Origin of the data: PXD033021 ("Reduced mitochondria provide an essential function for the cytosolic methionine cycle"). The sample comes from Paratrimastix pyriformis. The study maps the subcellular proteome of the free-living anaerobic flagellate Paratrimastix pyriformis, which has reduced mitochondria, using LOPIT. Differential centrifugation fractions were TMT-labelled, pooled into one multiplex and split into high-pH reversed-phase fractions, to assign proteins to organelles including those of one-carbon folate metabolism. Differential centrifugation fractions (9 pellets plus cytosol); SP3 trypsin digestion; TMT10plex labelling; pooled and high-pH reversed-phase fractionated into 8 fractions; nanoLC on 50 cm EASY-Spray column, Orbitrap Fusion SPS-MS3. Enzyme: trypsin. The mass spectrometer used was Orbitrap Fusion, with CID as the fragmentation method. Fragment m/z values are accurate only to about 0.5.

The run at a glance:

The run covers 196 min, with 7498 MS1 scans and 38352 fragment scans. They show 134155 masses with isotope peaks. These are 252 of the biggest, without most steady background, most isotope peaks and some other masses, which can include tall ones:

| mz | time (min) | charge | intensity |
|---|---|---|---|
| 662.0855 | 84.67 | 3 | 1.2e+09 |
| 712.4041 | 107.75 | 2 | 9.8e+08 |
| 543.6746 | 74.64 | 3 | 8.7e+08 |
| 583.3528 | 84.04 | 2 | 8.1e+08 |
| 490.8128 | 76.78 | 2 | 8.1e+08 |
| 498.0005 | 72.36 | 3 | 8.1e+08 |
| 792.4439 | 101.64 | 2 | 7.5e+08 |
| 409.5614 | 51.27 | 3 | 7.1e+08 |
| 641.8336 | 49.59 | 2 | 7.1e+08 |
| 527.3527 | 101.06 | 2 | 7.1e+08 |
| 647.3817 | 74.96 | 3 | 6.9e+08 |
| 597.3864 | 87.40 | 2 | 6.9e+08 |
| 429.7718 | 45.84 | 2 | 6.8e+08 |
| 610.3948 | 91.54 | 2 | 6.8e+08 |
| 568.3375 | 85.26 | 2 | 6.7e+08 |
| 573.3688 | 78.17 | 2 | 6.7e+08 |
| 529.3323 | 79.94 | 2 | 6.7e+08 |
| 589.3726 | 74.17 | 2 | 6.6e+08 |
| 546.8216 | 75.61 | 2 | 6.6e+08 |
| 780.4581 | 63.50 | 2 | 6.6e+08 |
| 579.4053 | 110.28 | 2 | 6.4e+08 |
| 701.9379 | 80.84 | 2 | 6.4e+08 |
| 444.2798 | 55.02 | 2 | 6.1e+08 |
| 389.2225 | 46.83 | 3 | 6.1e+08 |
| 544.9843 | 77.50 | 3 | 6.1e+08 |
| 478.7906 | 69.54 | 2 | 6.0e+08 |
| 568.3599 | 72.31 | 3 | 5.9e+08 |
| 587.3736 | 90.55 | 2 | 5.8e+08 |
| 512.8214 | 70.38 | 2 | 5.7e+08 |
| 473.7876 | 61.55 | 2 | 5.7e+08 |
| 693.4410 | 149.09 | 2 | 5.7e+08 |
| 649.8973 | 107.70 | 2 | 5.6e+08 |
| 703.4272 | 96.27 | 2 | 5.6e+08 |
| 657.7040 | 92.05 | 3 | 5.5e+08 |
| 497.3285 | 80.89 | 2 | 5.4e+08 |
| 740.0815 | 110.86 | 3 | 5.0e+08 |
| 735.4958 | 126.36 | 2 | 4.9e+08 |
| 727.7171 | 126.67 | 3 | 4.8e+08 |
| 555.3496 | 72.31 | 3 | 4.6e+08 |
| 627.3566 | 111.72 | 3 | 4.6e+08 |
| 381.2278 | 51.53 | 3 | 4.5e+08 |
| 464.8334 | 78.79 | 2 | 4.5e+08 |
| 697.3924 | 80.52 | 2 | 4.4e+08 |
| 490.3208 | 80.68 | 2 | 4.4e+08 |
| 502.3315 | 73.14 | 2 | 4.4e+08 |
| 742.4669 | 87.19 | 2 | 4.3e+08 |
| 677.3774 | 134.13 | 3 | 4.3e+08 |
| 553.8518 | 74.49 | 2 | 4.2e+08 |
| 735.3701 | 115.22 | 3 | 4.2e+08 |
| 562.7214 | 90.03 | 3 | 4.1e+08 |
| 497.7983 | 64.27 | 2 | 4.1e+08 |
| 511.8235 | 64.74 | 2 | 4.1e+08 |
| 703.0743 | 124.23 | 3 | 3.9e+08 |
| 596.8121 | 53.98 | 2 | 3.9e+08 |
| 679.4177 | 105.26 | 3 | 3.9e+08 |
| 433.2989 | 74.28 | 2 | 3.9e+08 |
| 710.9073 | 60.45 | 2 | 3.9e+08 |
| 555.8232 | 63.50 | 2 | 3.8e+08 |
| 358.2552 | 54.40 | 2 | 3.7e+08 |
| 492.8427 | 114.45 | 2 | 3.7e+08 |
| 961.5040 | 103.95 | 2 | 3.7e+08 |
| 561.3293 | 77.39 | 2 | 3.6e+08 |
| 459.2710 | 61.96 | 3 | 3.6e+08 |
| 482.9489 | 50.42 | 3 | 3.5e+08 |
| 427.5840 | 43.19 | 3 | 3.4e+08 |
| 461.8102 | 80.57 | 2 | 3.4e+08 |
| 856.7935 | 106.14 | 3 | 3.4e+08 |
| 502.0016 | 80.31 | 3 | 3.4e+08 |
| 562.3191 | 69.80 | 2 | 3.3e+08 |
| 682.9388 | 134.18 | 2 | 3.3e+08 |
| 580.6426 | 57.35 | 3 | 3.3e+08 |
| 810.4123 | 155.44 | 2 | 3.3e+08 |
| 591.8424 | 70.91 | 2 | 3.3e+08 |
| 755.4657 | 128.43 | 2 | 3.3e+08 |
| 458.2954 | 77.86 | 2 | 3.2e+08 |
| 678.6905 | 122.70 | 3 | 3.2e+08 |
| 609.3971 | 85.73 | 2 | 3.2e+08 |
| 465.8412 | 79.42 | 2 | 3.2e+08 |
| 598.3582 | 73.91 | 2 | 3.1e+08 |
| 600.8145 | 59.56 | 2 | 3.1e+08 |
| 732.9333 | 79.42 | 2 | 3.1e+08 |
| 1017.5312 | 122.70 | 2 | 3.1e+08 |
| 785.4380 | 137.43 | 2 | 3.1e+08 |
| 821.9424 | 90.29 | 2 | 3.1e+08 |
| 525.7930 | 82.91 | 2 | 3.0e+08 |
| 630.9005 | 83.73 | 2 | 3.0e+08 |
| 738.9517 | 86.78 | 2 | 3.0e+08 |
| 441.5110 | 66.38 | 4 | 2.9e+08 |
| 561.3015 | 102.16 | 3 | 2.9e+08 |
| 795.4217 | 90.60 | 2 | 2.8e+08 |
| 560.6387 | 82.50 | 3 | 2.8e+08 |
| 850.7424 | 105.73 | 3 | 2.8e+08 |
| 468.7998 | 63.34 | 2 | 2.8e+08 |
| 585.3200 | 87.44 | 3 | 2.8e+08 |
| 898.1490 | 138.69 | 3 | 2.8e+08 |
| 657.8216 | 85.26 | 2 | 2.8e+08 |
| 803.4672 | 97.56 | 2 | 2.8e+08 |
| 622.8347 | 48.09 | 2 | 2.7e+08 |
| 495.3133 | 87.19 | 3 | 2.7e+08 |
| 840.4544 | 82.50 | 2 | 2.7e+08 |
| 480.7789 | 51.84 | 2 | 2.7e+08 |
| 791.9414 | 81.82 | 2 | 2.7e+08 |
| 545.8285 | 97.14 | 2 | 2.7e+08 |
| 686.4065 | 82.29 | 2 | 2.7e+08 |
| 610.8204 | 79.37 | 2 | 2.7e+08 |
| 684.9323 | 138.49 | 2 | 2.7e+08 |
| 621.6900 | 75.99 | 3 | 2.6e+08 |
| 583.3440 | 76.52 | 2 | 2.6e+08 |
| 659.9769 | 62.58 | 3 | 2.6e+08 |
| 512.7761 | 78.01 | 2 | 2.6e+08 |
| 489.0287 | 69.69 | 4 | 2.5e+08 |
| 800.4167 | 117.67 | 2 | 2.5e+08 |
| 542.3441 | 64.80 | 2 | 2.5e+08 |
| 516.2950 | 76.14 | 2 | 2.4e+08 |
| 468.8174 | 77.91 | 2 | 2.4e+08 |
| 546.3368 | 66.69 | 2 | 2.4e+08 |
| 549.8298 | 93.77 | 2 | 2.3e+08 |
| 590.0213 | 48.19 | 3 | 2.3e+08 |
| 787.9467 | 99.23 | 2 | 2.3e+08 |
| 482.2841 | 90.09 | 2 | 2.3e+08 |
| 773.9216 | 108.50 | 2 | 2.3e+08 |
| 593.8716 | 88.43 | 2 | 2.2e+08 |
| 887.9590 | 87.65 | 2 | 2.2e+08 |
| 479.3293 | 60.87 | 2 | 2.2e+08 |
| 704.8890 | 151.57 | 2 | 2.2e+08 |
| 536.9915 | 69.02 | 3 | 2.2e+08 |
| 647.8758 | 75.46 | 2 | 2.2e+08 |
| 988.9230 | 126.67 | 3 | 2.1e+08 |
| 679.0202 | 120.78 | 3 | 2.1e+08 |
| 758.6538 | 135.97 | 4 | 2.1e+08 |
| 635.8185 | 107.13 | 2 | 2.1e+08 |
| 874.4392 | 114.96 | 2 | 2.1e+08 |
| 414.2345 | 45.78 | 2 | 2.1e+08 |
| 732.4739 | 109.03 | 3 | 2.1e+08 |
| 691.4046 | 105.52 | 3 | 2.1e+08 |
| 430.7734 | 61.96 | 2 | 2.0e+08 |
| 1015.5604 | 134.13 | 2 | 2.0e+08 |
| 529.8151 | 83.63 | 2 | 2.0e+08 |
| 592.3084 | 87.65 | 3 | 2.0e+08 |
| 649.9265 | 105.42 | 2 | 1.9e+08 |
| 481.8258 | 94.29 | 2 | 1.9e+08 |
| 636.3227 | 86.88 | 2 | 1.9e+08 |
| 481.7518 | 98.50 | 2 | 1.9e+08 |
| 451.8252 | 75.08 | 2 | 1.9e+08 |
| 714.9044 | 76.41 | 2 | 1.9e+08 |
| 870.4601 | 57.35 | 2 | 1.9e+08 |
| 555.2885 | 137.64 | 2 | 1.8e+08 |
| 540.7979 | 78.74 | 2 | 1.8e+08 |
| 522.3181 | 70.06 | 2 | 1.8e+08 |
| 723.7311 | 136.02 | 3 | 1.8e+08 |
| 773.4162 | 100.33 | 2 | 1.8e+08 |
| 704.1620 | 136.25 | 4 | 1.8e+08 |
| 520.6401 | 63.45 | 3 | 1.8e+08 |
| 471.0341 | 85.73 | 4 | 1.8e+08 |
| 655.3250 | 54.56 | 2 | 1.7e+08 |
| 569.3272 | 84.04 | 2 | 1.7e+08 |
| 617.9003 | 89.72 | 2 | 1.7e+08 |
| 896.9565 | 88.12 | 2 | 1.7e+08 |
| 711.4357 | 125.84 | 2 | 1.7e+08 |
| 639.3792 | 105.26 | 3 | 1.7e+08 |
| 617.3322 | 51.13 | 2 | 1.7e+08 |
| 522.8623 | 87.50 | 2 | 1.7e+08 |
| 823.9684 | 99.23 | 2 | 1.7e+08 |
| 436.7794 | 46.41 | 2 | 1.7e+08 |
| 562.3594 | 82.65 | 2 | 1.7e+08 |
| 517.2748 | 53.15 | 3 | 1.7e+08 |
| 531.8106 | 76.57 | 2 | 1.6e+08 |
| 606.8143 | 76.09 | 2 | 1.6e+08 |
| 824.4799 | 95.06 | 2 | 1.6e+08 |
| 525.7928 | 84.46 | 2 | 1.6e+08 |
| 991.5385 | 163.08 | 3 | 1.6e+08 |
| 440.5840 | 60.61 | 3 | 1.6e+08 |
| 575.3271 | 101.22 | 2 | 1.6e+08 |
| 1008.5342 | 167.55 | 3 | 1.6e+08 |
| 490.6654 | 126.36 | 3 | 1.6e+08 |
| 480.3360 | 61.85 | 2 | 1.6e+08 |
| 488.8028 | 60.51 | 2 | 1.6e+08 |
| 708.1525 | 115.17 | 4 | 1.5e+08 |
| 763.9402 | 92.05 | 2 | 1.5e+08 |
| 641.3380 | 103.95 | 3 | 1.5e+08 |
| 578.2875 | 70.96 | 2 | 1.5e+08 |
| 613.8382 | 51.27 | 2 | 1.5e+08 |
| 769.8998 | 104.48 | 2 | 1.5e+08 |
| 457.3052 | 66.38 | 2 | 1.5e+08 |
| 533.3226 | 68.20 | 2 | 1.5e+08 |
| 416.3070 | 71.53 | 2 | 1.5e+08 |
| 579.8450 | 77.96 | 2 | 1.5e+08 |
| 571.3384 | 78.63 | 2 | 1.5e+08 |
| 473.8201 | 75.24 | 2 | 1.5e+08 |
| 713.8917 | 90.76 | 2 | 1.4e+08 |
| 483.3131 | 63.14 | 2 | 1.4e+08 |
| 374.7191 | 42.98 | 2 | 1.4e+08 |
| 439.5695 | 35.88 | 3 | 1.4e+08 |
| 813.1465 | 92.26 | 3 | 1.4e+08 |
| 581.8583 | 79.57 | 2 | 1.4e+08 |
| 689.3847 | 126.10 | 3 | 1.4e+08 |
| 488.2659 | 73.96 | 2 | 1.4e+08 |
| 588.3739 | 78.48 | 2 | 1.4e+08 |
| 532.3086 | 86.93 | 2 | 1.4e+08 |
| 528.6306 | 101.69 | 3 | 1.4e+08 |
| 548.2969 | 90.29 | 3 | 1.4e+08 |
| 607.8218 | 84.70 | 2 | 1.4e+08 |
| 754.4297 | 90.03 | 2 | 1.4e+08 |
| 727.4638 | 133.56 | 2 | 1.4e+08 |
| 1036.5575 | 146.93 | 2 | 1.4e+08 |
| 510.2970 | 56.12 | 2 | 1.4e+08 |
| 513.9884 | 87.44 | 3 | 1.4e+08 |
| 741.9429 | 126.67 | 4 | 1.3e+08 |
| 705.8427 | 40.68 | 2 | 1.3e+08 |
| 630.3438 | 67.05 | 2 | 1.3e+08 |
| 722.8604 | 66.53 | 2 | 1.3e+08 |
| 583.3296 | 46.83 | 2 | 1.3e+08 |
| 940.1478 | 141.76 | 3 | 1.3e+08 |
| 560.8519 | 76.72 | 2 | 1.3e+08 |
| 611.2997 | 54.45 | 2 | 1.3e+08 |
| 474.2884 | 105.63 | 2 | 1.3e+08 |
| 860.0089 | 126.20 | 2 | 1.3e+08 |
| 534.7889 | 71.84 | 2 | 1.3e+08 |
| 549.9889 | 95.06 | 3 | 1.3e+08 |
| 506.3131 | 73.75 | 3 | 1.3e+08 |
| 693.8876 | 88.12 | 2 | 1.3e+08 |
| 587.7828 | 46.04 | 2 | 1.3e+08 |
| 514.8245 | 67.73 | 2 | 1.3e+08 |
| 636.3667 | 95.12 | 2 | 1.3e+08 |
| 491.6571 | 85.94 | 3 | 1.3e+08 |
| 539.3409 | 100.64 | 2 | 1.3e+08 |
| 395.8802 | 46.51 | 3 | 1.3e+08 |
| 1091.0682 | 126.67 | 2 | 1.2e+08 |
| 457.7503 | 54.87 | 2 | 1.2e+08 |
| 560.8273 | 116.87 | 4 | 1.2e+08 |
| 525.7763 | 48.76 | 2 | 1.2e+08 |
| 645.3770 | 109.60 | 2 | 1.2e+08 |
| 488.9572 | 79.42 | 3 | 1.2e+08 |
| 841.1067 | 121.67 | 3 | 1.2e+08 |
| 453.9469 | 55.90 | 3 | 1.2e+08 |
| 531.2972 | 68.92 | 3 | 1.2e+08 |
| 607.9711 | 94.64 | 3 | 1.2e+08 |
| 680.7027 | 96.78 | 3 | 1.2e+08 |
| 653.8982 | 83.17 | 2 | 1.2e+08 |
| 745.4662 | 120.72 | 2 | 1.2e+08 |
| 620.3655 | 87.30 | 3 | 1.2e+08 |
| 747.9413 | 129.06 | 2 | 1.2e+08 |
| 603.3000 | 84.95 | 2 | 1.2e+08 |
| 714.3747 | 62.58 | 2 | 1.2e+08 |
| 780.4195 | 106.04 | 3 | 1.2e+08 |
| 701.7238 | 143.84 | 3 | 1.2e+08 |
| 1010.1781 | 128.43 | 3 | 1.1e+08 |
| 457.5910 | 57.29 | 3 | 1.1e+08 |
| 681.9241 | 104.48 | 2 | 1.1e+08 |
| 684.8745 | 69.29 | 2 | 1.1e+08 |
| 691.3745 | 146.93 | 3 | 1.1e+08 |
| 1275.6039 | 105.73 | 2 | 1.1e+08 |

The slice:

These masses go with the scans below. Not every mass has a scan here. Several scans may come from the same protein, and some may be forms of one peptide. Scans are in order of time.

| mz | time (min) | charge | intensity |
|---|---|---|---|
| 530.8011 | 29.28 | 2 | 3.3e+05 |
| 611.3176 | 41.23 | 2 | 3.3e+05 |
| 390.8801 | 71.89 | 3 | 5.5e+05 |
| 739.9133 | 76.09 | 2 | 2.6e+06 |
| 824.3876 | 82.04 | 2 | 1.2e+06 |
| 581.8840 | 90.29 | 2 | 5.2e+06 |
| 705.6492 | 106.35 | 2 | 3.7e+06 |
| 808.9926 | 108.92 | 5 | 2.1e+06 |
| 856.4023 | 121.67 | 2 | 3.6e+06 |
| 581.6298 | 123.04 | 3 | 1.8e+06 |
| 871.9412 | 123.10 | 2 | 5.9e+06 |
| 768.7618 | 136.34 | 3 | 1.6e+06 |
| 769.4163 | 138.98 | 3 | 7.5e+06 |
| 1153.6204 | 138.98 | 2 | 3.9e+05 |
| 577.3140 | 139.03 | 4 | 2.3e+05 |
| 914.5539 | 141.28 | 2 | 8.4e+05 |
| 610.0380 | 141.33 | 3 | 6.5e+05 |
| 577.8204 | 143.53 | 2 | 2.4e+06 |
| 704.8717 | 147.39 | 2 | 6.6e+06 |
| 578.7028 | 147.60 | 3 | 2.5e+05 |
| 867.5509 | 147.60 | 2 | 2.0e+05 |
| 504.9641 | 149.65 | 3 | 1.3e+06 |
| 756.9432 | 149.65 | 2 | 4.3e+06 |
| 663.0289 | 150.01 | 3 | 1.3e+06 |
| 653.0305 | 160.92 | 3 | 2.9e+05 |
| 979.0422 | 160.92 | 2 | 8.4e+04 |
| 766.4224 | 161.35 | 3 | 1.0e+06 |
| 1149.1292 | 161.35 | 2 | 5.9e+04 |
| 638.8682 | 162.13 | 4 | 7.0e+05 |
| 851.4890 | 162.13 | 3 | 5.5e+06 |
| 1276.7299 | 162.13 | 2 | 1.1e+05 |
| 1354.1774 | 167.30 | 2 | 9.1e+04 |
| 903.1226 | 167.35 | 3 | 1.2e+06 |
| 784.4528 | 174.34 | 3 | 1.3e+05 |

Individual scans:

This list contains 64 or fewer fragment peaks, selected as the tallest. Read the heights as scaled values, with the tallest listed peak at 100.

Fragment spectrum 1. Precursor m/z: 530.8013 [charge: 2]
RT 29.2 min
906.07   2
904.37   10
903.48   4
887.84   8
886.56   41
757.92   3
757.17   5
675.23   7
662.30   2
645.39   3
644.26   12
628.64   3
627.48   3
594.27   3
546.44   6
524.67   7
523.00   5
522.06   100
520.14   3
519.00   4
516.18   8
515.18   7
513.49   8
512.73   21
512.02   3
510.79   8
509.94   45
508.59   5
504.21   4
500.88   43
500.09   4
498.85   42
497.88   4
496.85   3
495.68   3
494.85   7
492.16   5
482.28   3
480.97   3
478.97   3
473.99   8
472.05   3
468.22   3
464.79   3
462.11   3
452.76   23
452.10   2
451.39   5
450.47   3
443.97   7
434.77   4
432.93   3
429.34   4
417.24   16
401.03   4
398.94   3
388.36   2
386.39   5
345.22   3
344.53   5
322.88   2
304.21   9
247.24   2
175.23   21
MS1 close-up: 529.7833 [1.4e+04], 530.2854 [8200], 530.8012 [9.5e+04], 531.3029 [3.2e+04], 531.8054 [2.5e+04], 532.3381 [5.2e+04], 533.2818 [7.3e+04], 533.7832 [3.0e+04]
Candidate peptides: unknown

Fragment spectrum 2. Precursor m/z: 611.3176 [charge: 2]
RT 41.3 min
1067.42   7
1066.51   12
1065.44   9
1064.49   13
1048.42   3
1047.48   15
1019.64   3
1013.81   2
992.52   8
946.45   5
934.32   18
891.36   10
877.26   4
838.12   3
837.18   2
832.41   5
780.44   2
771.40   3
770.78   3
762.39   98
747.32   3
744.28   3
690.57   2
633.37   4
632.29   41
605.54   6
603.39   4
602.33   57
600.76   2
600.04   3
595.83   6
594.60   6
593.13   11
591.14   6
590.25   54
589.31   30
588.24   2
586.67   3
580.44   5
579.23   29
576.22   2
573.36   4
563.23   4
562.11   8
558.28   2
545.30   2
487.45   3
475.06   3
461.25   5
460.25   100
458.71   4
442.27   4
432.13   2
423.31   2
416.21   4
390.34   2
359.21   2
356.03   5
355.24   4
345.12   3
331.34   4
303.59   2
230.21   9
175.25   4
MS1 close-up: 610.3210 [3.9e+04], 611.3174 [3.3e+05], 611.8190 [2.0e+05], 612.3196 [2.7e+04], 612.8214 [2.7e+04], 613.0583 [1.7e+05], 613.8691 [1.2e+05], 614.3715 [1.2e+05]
Candidate peptides:
1. [+229.1629]-TGSDGDTAIR: 99%
Source protein: Tyrosine specific protein phosphatases domain-containing protein (PAPYR_5186, A0ABQ8UMI3)
Matched peaks:
mz,ion
359.21,y3
442.27,y4-H2O
460.25,y4
461.25,y4 M+1
558.28,y5-NH3
590.25,b4
591.14,b4 M+1
602.33,precursor-H2O++
632.29,y6
633.37,y6 M+1
744.28,b6-H2O
747.32,y7
762.39,b6
891.36,y9
934.32,b8
1047.48,b9
1048.42,b9 M+1

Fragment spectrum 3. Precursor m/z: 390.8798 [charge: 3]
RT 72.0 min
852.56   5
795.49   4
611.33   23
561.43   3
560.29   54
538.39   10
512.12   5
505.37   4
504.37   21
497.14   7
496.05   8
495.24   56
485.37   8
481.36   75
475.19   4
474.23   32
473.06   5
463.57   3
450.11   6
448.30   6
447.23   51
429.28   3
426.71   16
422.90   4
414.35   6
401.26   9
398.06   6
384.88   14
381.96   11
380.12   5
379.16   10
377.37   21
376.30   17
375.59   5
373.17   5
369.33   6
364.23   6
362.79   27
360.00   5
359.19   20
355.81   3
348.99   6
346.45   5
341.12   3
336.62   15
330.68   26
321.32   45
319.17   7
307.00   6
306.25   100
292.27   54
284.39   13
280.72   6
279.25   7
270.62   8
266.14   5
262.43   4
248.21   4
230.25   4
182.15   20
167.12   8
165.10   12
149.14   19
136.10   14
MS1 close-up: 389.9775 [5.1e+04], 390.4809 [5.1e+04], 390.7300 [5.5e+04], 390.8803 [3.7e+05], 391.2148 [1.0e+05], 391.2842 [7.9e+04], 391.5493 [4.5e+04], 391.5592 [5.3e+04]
Candidate peptides:
1. [+229.1629]-FPHLAGHY: 99%
Source protein: Hydroxylamine reductase (PAPYR_324, A0ABQ8UZS3)
Matched peaks:
mz,ion
136.10,imm. Y
182.15,y1
280.72,y5++
306.25,b3++
319.17,y2
330.68,b7+++
362.79,b4++
376.30,y3
377.37,b1
384.88,precursor-H2O+++
426.71,b6++
447.23,y4
448.30,y4 M+1
474.23,b2
475.19,b2 M+1
495.24,b7++
560.29,y5
561.43,y5 M+1
611.33,b3
795.49,b5
852.56,b6

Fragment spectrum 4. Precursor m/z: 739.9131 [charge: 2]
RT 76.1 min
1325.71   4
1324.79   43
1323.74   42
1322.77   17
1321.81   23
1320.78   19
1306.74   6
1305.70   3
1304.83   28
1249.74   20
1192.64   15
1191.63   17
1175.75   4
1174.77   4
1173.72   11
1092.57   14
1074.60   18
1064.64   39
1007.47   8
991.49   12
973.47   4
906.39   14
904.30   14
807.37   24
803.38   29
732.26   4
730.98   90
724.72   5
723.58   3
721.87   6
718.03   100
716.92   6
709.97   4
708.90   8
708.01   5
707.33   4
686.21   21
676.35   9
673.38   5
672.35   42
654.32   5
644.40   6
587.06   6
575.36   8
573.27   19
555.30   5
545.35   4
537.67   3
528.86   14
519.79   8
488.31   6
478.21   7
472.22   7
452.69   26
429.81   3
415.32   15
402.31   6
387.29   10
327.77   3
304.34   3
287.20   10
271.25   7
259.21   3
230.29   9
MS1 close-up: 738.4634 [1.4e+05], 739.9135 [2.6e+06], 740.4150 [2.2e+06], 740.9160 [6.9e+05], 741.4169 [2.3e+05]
Candidate peptides:
1. [+229.1629]-GQGTVMTSTVLR: 99%
Source protein: Selenocysteine-specific elongation factor (PAPYR_9232, A0ABQ8UAG7)
Matched peaks:
mz,ion
259.21,a1
271.25,y2-NH3
287.20,b1
387.29,y3
415.32,b2
472.22,b3
488.31,y4
545.35,a4
555.30,b4-H2O
573.27,b4
575.36,y5
644.40,a5
654.32,b5-H2O
672.35,b5
673.38,b5 M+1
676.35,y6
730.98,precursor-H2O++
803.38,b6
807.37,y7
906.39,y8
973.47,b8-H2O
991.49,b8
1007.47,y9
1064.64,y10
1074.60,b9-H2O
1092.57,b9
1191.63,b10
1192.64,y11
1304.83,b11
1305.70,b11 M+1

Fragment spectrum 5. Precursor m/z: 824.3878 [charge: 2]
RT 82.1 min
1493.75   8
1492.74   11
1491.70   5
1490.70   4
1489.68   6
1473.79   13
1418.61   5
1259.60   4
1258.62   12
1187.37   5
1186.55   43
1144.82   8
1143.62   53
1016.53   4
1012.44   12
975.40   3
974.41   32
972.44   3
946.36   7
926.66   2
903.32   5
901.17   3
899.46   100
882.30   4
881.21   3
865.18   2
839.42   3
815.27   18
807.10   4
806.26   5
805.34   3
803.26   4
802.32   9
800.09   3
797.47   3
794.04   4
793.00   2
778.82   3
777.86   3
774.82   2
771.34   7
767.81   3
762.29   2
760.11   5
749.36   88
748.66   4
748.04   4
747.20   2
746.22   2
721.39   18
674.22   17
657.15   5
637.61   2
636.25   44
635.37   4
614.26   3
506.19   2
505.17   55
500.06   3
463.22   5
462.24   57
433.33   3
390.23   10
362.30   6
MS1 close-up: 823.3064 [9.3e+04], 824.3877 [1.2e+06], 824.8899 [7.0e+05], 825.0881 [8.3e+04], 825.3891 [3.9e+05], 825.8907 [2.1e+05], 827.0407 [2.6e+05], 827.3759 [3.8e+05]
Candidate peptides:
1. [+229.1629]-C[+57.0215]DMLPGAPDSAER: 99%
Source protein: Selenocysteine-specific elongation factor (PAPYR_9232, A0ABQ8UAG7)
Matched peaks:
mz,ion
362.30,a1
390.23,b1
462.24,y4
463.22,y4 M+1
505.17,b2
506.19,b2 M+1
636.25,b3
674.22,y6
721.39,a4
749.36,b4
802.32,y8
803.26,y8 M+1
815.27,precursor-H2O++
899.46,y9
903.32,b6
974.41,b7
975.40,b7 M+1
1012.44,y10
1143.62,y11
1144.82,y11 M+1
1186.55,b9
1187.37,b9 M+1
1258.62,y12
1259.60,y12 M+1
1473.79,b12

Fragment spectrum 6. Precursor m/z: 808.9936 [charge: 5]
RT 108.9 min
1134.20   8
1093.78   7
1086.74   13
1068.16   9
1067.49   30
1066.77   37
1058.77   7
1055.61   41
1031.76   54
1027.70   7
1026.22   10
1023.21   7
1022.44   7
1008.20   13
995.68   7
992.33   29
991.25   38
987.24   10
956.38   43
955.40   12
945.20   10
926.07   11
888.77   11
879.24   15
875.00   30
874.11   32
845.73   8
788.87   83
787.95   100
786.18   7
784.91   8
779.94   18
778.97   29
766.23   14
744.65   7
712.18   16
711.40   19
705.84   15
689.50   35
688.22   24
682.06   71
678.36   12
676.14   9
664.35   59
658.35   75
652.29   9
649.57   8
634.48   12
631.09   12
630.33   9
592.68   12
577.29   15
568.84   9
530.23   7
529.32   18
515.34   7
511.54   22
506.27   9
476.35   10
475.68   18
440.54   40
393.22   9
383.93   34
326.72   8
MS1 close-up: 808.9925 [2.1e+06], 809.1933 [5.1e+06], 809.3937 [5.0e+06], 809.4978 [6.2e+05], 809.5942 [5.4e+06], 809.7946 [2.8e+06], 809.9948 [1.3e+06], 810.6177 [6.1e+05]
Candidate peptides:
1. [+229.1629]-VGEHNLAAMDGLHEANTAAYGDPTPHEVQWAPWAR: 99%
Source protein: Hydroxylamine reductase (PAPYR_324, A0ABQ8UZS3)
Matched peaks:
mz,ion
326.72,b4++
383.93,b5++
440.54,b6++
475.68,b7++
511.54,b8++
515.34,b3
529.32,y4
530.23,y4 M+1
634.48,b10++ or b4-H2O
652.29,b4
664.35,b17+++
784.91,b21+++
786.18,y6
787.95,b13++ or y13++
874.11,y15++
945.20,b16++
991.25,y17++
1066.77,b19++
1134.20,y20++

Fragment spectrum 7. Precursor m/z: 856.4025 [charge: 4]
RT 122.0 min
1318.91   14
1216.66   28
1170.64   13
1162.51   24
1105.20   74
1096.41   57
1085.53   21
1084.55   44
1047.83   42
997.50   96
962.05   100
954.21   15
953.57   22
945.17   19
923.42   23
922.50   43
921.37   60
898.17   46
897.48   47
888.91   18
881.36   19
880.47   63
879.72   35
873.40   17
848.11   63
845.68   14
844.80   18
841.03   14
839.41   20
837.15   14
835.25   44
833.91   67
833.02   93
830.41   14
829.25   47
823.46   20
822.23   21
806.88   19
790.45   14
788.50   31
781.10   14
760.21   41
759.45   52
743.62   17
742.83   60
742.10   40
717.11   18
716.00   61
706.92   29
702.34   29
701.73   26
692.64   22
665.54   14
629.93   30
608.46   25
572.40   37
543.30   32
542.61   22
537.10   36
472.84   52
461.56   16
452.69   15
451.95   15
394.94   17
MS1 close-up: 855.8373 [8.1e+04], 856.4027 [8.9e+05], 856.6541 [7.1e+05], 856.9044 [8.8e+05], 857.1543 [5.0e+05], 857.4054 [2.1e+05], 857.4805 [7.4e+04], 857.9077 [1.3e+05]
Candidate peptides:
1. [+229.1629]-N[+0.9840]GADFSVYMNTAQEFDGSDAGARPDEAK[+229.1629]: 85%
Source protein: Deoxyhypusine synthase (PAPYR_7741, A0ABQ8UEW5)
Matched peaks:
mz,ion
394.94,y5++
572.40,y9++
629.93,y10++
759.45,y13++
788.50,y5
822.23,b6
833.02,y14++
879.72,b14++
897.48,y15++
921.37,b7
922.50,b7 M+1
953.57,b15++
1047.83,y18++
1084.55,b8
1085.53,b8 M+1

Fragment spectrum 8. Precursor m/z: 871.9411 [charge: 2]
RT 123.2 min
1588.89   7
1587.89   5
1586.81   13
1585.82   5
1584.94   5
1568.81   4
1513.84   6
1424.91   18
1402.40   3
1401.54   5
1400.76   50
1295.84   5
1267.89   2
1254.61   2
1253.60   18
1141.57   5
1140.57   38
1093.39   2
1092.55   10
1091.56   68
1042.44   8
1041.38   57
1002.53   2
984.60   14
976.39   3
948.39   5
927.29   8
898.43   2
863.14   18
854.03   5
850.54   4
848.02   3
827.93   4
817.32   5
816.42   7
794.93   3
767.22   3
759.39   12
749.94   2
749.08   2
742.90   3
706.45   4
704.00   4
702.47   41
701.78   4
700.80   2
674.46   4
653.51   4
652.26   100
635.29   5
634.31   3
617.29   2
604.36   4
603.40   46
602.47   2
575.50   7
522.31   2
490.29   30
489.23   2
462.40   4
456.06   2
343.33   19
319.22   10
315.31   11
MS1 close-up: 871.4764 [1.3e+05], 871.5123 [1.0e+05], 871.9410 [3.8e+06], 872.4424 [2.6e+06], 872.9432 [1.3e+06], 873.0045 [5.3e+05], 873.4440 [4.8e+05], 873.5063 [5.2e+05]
Candidate peptides:
1. [+229.1629]-IFLVGGC[+57.0215]DGFEGSR: 99%
Source protein: Hydroxylamine reductase (PAPYR_324, A0ABQ8UZS3)
Matched peaks:
mz,ion
315.31,a1
319.22,y3
343.33,b1
462.40,a2
490.29,b2
575.50,a3
603.40,b3
604.36,b3 M+1
634.31,y6-H2O
635.29,y6-NH3
652.26,y6
674.46,a4
700.80,y13++
702.47,b4
759.39,b5
767.22,y7
816.42,b6
863.14,precursor-H2O++
927.29,y8
976.39,b7
984.60,y9
1041.38,y10
1042.44,y10 M+1
1091.56,b8
1092.55,b8 M+1
1140.57,y11
1141.57,y11 M+1
1253.60,y12
1254.61,y12 M+1
1295.84,b10
1400.76,y13
1424.91,b11
1568.81,b13

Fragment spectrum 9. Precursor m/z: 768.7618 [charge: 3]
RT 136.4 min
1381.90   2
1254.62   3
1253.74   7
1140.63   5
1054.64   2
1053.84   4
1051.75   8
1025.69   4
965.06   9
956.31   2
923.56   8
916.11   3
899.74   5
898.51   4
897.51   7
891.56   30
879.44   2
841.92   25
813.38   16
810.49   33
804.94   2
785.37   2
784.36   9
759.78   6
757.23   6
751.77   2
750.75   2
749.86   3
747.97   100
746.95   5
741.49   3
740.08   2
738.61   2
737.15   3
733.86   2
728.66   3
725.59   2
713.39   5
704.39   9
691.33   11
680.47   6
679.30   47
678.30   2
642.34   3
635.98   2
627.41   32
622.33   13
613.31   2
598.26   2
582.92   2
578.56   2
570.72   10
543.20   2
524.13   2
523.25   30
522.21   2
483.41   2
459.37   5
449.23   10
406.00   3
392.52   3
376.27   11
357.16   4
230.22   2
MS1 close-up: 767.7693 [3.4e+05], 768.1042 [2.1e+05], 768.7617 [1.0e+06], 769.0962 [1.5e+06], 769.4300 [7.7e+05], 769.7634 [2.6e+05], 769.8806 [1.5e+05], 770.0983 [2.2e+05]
Candidate peptides:
1. [+229.1629]-SPEVAALQDIQIMGVM[+15.9949]K[+229.1629]: 99%
Source protein: a variant or close relative of Hydroxylamine reductase (PAPYR_324, A0ABQ8UZS3)
Matched peaks:
mz,ion
376.27,y1
449.23,b7++
523.25,y2
524.13,y2 M+1
543.20,b3
570.72,b9++
622.33,y3
627.41,b10++
642.34,b4
679.30,y4
680.47,y4 M+1
691.33,b11++
704.39,y10++
713.39,b5
747.97,b12++
784.36,b6
785.37,b6 M+1
810.49,y5
813.38,b13++
841.92,b14++
879.44,b7-H2O
891.56,b15++
897.51,b7
898.51,b7 M+1
923.56,y6
965.06,b16++
1025.69,b8
1051.75,y7
1140.63,b9
1253.74,b10
1254.62,b10 M+1

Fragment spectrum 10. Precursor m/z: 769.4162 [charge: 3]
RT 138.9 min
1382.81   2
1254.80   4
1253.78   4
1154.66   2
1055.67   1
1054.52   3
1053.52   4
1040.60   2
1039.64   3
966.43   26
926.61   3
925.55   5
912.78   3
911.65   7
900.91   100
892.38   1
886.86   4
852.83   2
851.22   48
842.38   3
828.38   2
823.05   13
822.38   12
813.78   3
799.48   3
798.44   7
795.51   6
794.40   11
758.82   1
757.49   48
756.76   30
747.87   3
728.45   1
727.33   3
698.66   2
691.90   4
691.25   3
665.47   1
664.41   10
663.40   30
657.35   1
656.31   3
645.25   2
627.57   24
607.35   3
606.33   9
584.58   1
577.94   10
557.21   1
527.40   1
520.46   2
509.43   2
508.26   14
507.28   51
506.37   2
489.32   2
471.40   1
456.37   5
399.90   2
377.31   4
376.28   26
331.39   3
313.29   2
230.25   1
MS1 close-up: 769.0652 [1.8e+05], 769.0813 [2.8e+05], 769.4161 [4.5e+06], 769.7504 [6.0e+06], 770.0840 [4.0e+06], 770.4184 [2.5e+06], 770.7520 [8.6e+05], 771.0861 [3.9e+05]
Candidate peptides:
1. [+229.1629]-TPEVAALQDVQMMGVMK[+229.1629]: 99%
Source protein: Hydroxylamine reductase (PAPYR_324, A0ABQ8UZS3)
Matched peaks:
mz,ion
376.28,y1
377.31,y1 M+1
507.28,y2
508.26,y2 M+1
577.94,b9++
606.33,y3
607.35,y3 M+1
627.57,b10++
656.31,b4
657.35,b4 M+1
663.40,y4
664.41,y4 M+1
727.33,b5
728.45,b5 M+1
747.87,b12-H2O++
756.76,b12++
794.40,y5
795.51,y5 M+1
798.44,b6
799.48,b6 M+1
822.38,b13++
851.22,b14++
900.91,b15++
911.65,b7
912.78,b7 M+1
925.55,y6
926.61,y6 M+1
966.43,b16++
1039.64,b8
1040.60,b8 M+1
1053.52,y7
1154.66,b9
1253.78,b10
1254.80,b10 M+1

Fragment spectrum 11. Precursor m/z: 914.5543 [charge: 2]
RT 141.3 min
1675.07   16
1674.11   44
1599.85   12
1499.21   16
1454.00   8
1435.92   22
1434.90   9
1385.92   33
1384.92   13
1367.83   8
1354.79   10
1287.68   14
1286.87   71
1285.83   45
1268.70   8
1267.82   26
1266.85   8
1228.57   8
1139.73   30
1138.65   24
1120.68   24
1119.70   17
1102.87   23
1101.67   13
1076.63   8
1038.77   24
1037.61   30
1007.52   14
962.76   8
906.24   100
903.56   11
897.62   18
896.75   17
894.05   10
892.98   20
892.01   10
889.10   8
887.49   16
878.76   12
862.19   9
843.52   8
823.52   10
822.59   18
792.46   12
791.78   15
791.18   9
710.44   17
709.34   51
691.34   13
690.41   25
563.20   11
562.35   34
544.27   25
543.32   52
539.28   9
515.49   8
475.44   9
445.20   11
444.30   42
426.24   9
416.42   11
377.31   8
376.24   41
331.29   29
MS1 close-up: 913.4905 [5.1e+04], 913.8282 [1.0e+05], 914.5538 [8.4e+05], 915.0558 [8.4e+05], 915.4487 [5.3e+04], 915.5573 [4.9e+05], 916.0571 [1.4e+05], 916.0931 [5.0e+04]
Candidate peptides:
1. [+229.1629]-TLVFTNTIFSVK[+229.1629]: 99%
Source protein: ATP-dependent RNA helicase (PAPYR_8558, A0ABQ8UAC5)
Matched peaks:
mz,ion
331.29,b1
376.24,y1
377.31,y1 M+1
416.42,a2
426.24,b2-H2O
444.30,b2
445.20,b2 M+1
475.44,y2
515.49,a3
543.32,b3
544.27,b3 M+1
562.35,y3
563.20,y3 M+1
690.41,b4
691.34,b4 M+1
709.34,y4
710.44,y4 M+1
822.59,y5
823.52,y5 M+1
887.49,b6-H2O
1037.61,y7
1038.77,y7 M+1
1101.67,b8-H2O
1119.70,b8
1120.68,y8-H2O
1138.65,y8
1266.85,b9
1285.83,y9
1367.83,y10-NH3
1384.92,y10
1434.90,b11-H2O

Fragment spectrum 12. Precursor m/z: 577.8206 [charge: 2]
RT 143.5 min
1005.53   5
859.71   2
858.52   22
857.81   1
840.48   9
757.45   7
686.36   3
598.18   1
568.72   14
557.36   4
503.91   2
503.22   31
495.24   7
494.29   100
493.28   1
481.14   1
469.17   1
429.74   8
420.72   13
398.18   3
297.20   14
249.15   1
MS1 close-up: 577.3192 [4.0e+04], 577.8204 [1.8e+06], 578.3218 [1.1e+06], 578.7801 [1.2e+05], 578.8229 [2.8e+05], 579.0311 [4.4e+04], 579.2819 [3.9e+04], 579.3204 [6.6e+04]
Candidate peptides:
1. [+229.1629]-TIIEATFM: 99%
Source protein: a variant or close relative of Hydroxylamine reductase (PAPYR_324, A0ABQ8UZS3)
Matched peaks:
mz,ion
297.20,y2
398.18,y3
557.36,b3
568.72,precursor-H2O++
686.36,b4
757.45,b5
840.48,b6-H2O
858.52,b6
859.71,b6 M+1
1005.53,b7

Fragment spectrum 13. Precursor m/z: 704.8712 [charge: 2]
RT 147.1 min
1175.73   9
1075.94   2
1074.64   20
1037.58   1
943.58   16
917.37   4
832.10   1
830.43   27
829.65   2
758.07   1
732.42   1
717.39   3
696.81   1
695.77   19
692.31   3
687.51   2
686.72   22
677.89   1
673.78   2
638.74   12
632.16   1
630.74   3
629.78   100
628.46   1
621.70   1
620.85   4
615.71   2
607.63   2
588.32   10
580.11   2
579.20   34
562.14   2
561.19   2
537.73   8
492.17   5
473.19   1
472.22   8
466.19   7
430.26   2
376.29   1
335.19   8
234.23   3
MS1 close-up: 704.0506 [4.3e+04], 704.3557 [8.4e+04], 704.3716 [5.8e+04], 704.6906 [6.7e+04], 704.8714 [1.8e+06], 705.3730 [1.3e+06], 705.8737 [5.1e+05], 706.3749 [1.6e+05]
Candidate peptides:
1. [+229.1629]-DFPGAILMTTN: 99%
Source protein: Hydroxylamine reductase (PAPYR_324, A0ABQ8UZS3)
Matched peaks:
mz,ion
234.23,y2
335.19,y3
466.19,y4
492.17,b2
579.20,y5
580.11,y5 M+1
692.31,y6
695.77,precursor-H2O++
717.39,b5
830.43,b6
917.37,y9
943.58,b7
1074.64,b8
1175.73,b9

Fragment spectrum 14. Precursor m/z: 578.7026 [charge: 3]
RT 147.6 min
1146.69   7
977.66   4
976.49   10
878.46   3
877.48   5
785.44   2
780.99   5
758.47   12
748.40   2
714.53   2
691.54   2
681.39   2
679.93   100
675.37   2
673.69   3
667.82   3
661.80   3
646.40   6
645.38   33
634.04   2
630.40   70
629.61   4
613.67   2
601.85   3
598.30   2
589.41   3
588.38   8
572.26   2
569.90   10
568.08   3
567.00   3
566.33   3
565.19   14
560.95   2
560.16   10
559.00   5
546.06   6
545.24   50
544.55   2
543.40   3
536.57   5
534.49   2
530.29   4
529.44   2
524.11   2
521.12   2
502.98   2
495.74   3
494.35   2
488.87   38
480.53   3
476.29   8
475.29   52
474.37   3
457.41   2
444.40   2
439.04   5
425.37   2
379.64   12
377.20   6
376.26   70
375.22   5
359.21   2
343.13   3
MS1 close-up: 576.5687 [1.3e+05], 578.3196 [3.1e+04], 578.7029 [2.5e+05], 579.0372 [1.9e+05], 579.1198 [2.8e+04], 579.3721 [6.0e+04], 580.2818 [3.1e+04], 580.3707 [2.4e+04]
Candidate peptides:
1. [+229.1629]-LSIGNYVIGLVK[+229.1629]: 99%
Source protein: CSC1/OSCA1-like cytosolic domain-containing protein (PAPYR_7251, A0ABQ8UG22)
Matched peaks:
mz,ion
343.13,b1
359.21,y1-NH3
376.26,y1
377.20,y1 M+1
379.64,y5++
475.29,y2
476.29,y2 M+1
488.87,b7++
543.40,b3
545.24,b8++
565.19,b9-H2O++ or b9-NH3++
588.38,y3
589.41,y3 M+1
630.40,b10++
645.38,y4
646.40,y4 M+1
679.93,b11++
714.53,b5
758.47,y5
877.48,b6
878.46,b6 M+1
976.49,b7
977.66,b7 M+1
1146.69,b9

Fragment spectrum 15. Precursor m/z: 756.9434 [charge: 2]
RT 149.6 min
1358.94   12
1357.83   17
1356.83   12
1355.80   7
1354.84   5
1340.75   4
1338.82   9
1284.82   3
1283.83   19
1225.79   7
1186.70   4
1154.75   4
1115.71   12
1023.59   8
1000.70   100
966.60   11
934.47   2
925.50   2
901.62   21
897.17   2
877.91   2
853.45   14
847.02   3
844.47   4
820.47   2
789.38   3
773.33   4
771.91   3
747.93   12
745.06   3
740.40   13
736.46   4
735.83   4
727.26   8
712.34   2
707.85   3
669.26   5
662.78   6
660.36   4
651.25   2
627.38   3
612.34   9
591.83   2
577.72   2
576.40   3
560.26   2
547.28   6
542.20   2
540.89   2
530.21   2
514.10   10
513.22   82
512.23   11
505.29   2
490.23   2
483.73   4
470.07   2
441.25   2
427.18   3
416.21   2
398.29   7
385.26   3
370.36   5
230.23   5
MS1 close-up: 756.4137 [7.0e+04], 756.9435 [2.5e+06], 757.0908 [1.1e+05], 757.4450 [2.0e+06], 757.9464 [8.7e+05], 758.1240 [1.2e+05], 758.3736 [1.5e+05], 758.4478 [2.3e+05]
Candidate peptides:
1. [+229.1629]-PADVGALLGMALR: 99%
Source protein: Hydroxylamine reductase (PAPYR_324, A0ABQ8UZS3)
Matched peaks:
mz,ion
370.36,a2
398.29,b2
490.23,y4
513.22,b3
514.10,b3 M+1
530.21,y5-NH3
547.28,y5
612.34,b4
651.25,b5-H2O
660.36,y6
669.26,b5
740.40,b6
747.93,precursor-H2O++
844.47,y8
853.45,b7
901.62,y9
966.60,b8
1000.70,y10
1023.59,b9
1115.71,y11
1154.75,b10
1186.70,y12
1225.79,b11
1338.82,b12

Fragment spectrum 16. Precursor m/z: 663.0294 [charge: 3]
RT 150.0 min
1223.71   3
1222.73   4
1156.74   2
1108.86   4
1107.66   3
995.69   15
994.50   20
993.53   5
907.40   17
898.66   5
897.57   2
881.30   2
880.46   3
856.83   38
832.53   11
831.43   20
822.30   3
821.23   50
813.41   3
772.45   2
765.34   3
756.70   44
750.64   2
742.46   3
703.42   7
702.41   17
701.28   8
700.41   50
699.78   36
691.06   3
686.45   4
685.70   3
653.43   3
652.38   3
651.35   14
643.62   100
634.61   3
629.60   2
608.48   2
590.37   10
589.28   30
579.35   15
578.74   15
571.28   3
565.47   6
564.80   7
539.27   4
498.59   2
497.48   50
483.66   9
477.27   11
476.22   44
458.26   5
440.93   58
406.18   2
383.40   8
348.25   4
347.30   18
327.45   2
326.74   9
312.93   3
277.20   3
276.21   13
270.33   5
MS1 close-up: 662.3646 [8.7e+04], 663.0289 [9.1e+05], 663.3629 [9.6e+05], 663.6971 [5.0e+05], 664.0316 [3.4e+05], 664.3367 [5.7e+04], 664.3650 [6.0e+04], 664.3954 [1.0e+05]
Candidate peptides:
1. [+229.1629]-GHDLLDLYELLEATR: 99%
Source protein: Hydroxylamine reductase (PAPYR_324, A0ABQ8UZS3)
Matched peaks:
mz,ion
276.21,y2
326.74,b4++
347.30,y3
383.40,b5++
406.18,b2-H2O
440.93,b6++
458.26,y4-H2O
476.22,y4
477.27,y4 M+1
497.48,b7++
539.27,b3
571.28,y5-H2O
578.74,b8++
589.28,y5
590.37,y5 M+1
643.62,b9++
699.78,b10++
702.41,y6
703.42,y6 M+1
756.70,b11++
765.34,b5
813.41,y7-H2O
821.23,b12++
831.43,y7
832.53,y7 M+1
856.83,b13++
880.46,b6
907.40,b14++
993.53,b7
994.50,y8
995.69,y8 M+1
1107.66,y9
1156.74,b8
1222.73,y10
1223.71,y10 M+1

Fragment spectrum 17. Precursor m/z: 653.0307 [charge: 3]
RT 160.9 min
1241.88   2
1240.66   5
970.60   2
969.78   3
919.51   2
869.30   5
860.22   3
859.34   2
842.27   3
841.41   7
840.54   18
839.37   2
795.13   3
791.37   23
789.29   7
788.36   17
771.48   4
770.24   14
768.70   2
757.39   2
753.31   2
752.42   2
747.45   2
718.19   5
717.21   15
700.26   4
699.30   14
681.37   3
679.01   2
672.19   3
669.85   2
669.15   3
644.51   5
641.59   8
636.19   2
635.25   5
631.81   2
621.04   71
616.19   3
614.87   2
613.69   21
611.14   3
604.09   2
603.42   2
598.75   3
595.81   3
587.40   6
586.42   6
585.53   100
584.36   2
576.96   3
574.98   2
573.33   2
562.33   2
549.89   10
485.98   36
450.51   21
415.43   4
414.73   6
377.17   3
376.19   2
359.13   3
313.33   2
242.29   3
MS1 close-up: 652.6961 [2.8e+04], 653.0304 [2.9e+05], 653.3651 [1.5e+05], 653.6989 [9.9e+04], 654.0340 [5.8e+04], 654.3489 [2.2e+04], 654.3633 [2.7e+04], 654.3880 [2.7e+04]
Candidate peptides:
1. [+229.1629]-FAPVIAAAQAAPGWVGTT: 90%
Source protein: Hydroxylamine reductase (PAPYR_324, A0ABQ8UZS3)
Matched peaks:
mz,ion
359.13,y4-H2O
450.51,b7++
485.98,b8++
549.89,b9++
585.53,b10++
621.04,b11++
644.51,b4
699.30,y7-H2O
700.26,y7-H2O M+1
717.21,y7
718.19,y7 M+1
757.39,b5
770.24,y8-H2O
788.36,y8
789.29,y8 M+1
791.37,b14++
840.54,b15++
859.34,y9
919.51,b17++
1240.66,b11

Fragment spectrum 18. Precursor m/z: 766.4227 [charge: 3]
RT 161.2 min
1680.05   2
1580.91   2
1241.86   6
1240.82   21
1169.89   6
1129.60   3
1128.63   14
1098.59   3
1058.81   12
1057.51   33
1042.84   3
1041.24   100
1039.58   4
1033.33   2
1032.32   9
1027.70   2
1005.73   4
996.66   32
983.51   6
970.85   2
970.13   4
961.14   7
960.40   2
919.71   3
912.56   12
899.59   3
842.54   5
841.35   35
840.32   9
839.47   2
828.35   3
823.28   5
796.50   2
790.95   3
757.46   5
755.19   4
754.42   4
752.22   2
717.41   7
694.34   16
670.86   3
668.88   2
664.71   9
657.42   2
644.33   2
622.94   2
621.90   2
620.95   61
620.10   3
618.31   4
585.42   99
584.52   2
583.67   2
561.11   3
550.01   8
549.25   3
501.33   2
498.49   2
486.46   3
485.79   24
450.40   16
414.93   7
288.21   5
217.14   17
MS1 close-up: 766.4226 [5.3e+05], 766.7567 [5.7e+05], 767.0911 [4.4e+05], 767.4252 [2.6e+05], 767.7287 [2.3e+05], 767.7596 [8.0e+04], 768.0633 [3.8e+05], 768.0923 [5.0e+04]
Against scan 17, this peptide measures about 340.18 Da heavier. Shared peaks include that scan's b8++, b9++, b10++, b11, b11++, b14++, b15++ and b17++. Moved by the same mass: scan 17's y7 to 1057.51 (y11 here), y8 to 1128.63 (y12 here).
Candidate peptides:
1. [+229.1629]-FAPVIAAAQAAPGWVGTTAAPT: 99%
Source protein: Hydroxylamine reductase (PAPYR_324, A0ABQ8UZS3)
Matched peaks:
mz,ion
217.14,y2
288.21,y3
450.40,b7++
485.79,b8++
550.01,b9++
585.42,b10++
618.31,y7
620.95,b11++
644.33,b4
717.41,y8
757.46,b5
790.95,b14++
840.32,b15++
899.59,b7
919.71,b17++
970.13,b18++
996.66,b19-H2O++
1005.73,b19++
1032.32,b20-H2O++
1039.58,y11-H2O
1041.24,b20++
1057.51,y11
1098.59,b9
1128.63,y12
1129.60,y12 M+1
1240.82,b11
1241.86,b11 M+1
1580.91,b14
1680.05,b15

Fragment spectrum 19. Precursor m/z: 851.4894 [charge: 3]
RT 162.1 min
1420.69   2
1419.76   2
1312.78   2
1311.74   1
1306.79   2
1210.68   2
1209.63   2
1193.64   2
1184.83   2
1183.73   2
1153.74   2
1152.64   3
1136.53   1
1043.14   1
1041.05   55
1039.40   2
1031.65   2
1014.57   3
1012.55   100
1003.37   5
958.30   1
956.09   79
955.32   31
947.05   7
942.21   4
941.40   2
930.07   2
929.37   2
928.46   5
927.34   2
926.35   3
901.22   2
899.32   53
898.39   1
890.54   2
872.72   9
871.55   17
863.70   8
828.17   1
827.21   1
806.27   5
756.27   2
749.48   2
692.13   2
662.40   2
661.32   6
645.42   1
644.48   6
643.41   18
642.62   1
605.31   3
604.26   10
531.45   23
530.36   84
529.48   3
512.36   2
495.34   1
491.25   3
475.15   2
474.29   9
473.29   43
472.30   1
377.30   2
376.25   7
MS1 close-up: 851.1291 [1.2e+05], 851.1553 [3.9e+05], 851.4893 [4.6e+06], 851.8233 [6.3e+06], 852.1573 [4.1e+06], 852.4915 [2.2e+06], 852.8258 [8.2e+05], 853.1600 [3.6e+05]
Candidate peptides:
1. [+229.1629]-FNIGPIGPSAQADLDAILGPK[+229.1629]: 99%
Source protein: Hydroxylamine reductase (PAPYR_324, A0ABQ8UZS3)
Matched peaks:
mz,ion
376.25,y1
473.29,y2
474.29,y2 M+1
491.25,b2
512.36,y3-H2O
530.36,y3
531.45,y3 M+1
604.26,b3
605.31,b3 M+1
643.41,y4
644.48,y4 M+1
661.32,b4
662.40,b4 M+1
692.13,b12++
863.70,b15++
871.55,b6
872.72,b6 M+1
899.32,b16++
928.46,b7
929.37,b7 M+1
955.32,b17++
1012.55,b18++
1041.05,b19++
1152.64,y9-H2O
1153.74,y9-H2O M+1

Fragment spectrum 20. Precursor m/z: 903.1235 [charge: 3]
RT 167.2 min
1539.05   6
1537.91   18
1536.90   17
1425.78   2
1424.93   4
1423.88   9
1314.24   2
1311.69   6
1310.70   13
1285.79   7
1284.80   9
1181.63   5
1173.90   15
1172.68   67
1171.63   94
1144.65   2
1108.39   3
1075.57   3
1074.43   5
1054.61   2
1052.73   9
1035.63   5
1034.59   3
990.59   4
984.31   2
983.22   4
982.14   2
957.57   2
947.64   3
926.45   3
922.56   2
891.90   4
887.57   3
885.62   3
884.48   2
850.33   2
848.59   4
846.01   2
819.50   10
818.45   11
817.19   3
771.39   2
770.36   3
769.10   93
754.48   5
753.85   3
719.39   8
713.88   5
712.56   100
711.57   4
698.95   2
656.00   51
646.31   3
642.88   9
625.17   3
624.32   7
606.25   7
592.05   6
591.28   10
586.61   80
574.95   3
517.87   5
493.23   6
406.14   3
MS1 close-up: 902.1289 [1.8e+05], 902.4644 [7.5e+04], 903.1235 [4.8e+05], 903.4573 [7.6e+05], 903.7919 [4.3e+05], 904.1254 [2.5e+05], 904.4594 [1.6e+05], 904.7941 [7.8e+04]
Candidate peptides:
1. [+229.1629]-GFGDIVSFEEIIPPEMAAAEEAR: 99%
Source protein: ATP-dependent RNA helicase (PAPYR_8558, A0ABQ8UAC5)
Matched peaks:
mz,ion
586.61,y11++
591.28,b9++
606.25,b4
642.88,y12++
646.31,y6
656.00,b10++
712.56,b11++
719.39,b5
769.10,b12++
818.45,b6
848.59,y8
887.57,b7-H2O
1034.59,b8-H2O
1052.73,b8
1074.43,y10
1075.57,y10 M+1
1171.63,y11
1172.68,y11 M+1
1181.63,b9
1284.80,y12
1285.79,y12 M+1
1310.70,b10
1311.69,b10 M+1
1423.88,b11
1424.93,b11 M+1
1536.90,b12
1537.91,b12 M+1

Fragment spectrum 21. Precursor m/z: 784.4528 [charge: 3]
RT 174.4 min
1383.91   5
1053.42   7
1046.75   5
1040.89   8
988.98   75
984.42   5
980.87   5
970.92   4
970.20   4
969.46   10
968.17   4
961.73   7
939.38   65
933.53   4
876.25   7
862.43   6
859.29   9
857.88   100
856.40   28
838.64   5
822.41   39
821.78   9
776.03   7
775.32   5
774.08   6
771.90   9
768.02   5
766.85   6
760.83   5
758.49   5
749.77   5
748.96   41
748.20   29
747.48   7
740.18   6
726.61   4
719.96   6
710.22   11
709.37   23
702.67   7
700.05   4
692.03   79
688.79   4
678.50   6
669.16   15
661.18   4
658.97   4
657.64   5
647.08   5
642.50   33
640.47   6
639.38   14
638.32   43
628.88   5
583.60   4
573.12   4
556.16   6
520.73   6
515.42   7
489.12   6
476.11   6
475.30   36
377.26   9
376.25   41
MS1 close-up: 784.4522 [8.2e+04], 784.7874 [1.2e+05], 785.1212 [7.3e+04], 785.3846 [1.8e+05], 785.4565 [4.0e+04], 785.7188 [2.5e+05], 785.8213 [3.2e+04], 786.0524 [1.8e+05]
Candidate peptides:
1. [+229.1629]-GDLPPIFAADGVIFAYVK[+229.1629]: 99%
Source protein: Adaptor protein complex 4 (AP-4) (PAPYR_5907, A0ABQ8UJF9)
Matched peaks:
mz,ion
376.25,y1
377.26,y1 M+1
475.30,y2
476.11,y2 M+1
638.32,y3
639.38,y3 M+1
642.50,b11++
692.03,y11++ or b12++
709.37,y4 or b5
748.20,b13++
821.78,y13++ or b14++
856.40,y5
857.88,b15++
939.38,b16++
969.46,b7 or y6
988.98,b17++

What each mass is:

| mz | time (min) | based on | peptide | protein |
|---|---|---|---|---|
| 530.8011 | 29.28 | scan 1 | no label | - |
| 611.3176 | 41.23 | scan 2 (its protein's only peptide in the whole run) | [+229.1629]-TGSDGDTAIR | Tyrosine specific protein phosphatases domain-containing protein (A0ABQ8UMI3) (rests on one peptide) |
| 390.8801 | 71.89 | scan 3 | [+229.1629]-FPHLAGHY | Hydroxylamine reductase (A0ABQ8UZS3) |
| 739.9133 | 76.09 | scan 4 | [+229.1629]-GQGTVMTSTVLR | Selenocysteine-specific elongation factor (A0ABQ8UAG7) |
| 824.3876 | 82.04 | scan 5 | [+229.1629]-C[+57.0215]DMLPGAPDSAER | Selenocysteine-specific elongation factor (A0ABQ8UAG7) |
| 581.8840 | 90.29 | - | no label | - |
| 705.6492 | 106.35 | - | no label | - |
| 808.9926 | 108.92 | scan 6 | [+229.1629]-VGEHNLAAMDGLHEANTAAYGDPTPHEVQWAPWAR | Hydroxylamine reductase (A0ABQ8UZS3) |
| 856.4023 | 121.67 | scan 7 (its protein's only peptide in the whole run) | [+229.1629]-N[+0.9840]GADFSVYMNTAQEFDGSDAGARPDEAK[+229.1629] | Deoxyhypusine synthase (A0ABQ8UEW5) (rests on one peptide) |
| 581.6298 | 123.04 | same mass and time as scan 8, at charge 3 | [+229.1629]-IFLVGGC[+57.0215]DGFEGSR | Hydroxylamine reductase (A0ABQ8UZS3) |
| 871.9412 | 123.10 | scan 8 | [+229.1629]-IFLVGGC[+57.0215]DGFEGSR | Hydroxylamine reductase (A0ABQ8UZS3) |
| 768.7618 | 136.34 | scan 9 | [+229.1629]-SPEVAALQDIQIMGVM[+15.9949]K[+229.1629] | a variant or close relative of Hydroxylamine reductase (A0ABQ8UZS3) |
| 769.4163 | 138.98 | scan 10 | [+229.1629]-TPEVAALQDVQMMGVMK[+229.1629] | Hydroxylamine reductase (A0ABQ8UZS3) |
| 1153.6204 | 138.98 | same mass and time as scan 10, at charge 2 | [+229.1629]-TPEVAALQDVQMMGVMK[+229.1629] | Hydroxylamine reductase (A0ABQ8UZS3) |
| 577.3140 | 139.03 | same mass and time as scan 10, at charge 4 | [+229.1629]-TPEVAALQDVQMMGVMK[+229.1629] | Hydroxylamine reductase (A0ABQ8UZS3) |
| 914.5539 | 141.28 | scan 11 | [+229.1629]-TLVFTNTIFSVK[+229.1629] | ATP-dependent RNA helicase (A0ABQ8UAC5) |
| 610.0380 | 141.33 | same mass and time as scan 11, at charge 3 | [+229.1629]-TLVFTNTIFSVK[+229.1629] | ATP-dependent RNA helicase (A0ABQ8UAC5) |
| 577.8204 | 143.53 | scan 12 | [+229.1629]-TIIEATFM | a variant or close relative of Hydroxylamine reductase (A0ABQ8UZS3) |
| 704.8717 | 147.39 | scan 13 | [+229.1629]-DFPGAILMTTN | Hydroxylamine reductase (A0ABQ8UZS3) |
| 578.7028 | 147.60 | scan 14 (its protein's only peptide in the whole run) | [+229.1629]-LSIGNYVIGLVK[+229.1629] | CSC1/OSCA1-like cytosolic domain-containing protein (A0ABQ8UG22) (rests on one peptide) |
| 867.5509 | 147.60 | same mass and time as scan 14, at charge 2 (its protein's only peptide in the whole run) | [+229.1629]-LSIGNYVIGLVK[+229.1629] | CSC1/OSCA1-like cytosolic domain-containing protein (A0ABQ8UG22) (rests on one peptide) |
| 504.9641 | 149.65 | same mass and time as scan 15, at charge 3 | [+229.1629]-PADVGALLGMALR | Hydroxylamine reductase (A0ABQ8UZS3) |
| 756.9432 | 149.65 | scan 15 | [+229.1629]-PADVGALLGMALR | Hydroxylamine reductase (A0ABQ8UZS3) |
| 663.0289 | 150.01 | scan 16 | [+229.1629]-GHDLLDLYELLEATR | Hydroxylamine reductase (A0ABQ8UZS3) |
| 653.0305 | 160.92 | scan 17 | [+229.1629]-FAPVIAAAQAAPGWVGTT | Hydroxylamine reductase (A0ABQ8UZS3) |
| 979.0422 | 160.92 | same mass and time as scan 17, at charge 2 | [+229.1629]-FAPVIAAAQAAPGWVGTT | Hydroxylamine reductase (A0ABQ8UZS3) |
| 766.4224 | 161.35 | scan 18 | [+229.1629]-FAPVIAAAQAAPGWVGTTAAPT | Hydroxylamine reductase (A0ABQ8UZS3) |
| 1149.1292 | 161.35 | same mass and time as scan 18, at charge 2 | [+229.1629]-FAPVIAAAQAAPGWVGTTAAPT | Hydroxylamine reductase (A0ABQ8UZS3) |
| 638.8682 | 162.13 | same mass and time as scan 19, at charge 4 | [+229.1629]-FNIGPIGPSAQADLDAILGPK[+229.1629] | Hydroxylamine reductase (A0ABQ8UZS3) |
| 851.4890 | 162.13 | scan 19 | [+229.1629]-FNIGPIGPSAQADLDAILGPK[+229.1629] | Hydroxylamine reductase (A0ABQ8UZS3) |
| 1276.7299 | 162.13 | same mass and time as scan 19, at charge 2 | [+229.1629]-FNIGPIGPSAQADLDAILGPK[+229.1629] | Hydroxylamine reductase (A0ABQ8UZS3) |
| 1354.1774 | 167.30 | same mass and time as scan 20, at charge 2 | [+229.1629]-GFGDIVSFEEIIPPEMAAAEEAR | ATP-dependent RNA helicase (A0ABQ8UAC5) |
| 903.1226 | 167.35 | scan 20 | [+229.1629]-GFGDIVSFEEIIPPEMAAAEEAR | ATP-dependent RNA helicase (A0ABQ8UAC5) |
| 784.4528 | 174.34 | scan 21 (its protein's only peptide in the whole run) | [+229.1629]-GDLPPIFAADGVIFAYVK[+229.1629] | Adaptor protein complex 4 (AP-4) (A0ABQ8UJF9) (rests on one peptide) |

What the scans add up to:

- Scans 3, 6, 8, 9, 10, 12, 13, 15, 16, 17, 18 and 19: 12 peptides of Hydroxylamine reductase (PAPYR_324, A0ABQ8UZS3) or of its close relatives.
- Scans 4 and 5: 2 peptides of Selenocysteine-specific elongation factor (PAPYR_9232, A0ABQ8UAG7). These scans cover residues 140-152 and 231-242 of its 486 residues.
- Scans 11 and 20: 2 peptides of ATP-dependent RNA helicase (PAPYR_8558, A0ABQ8UAC5). These scans cover residues 237-259 and 581-592 of its 697 residues.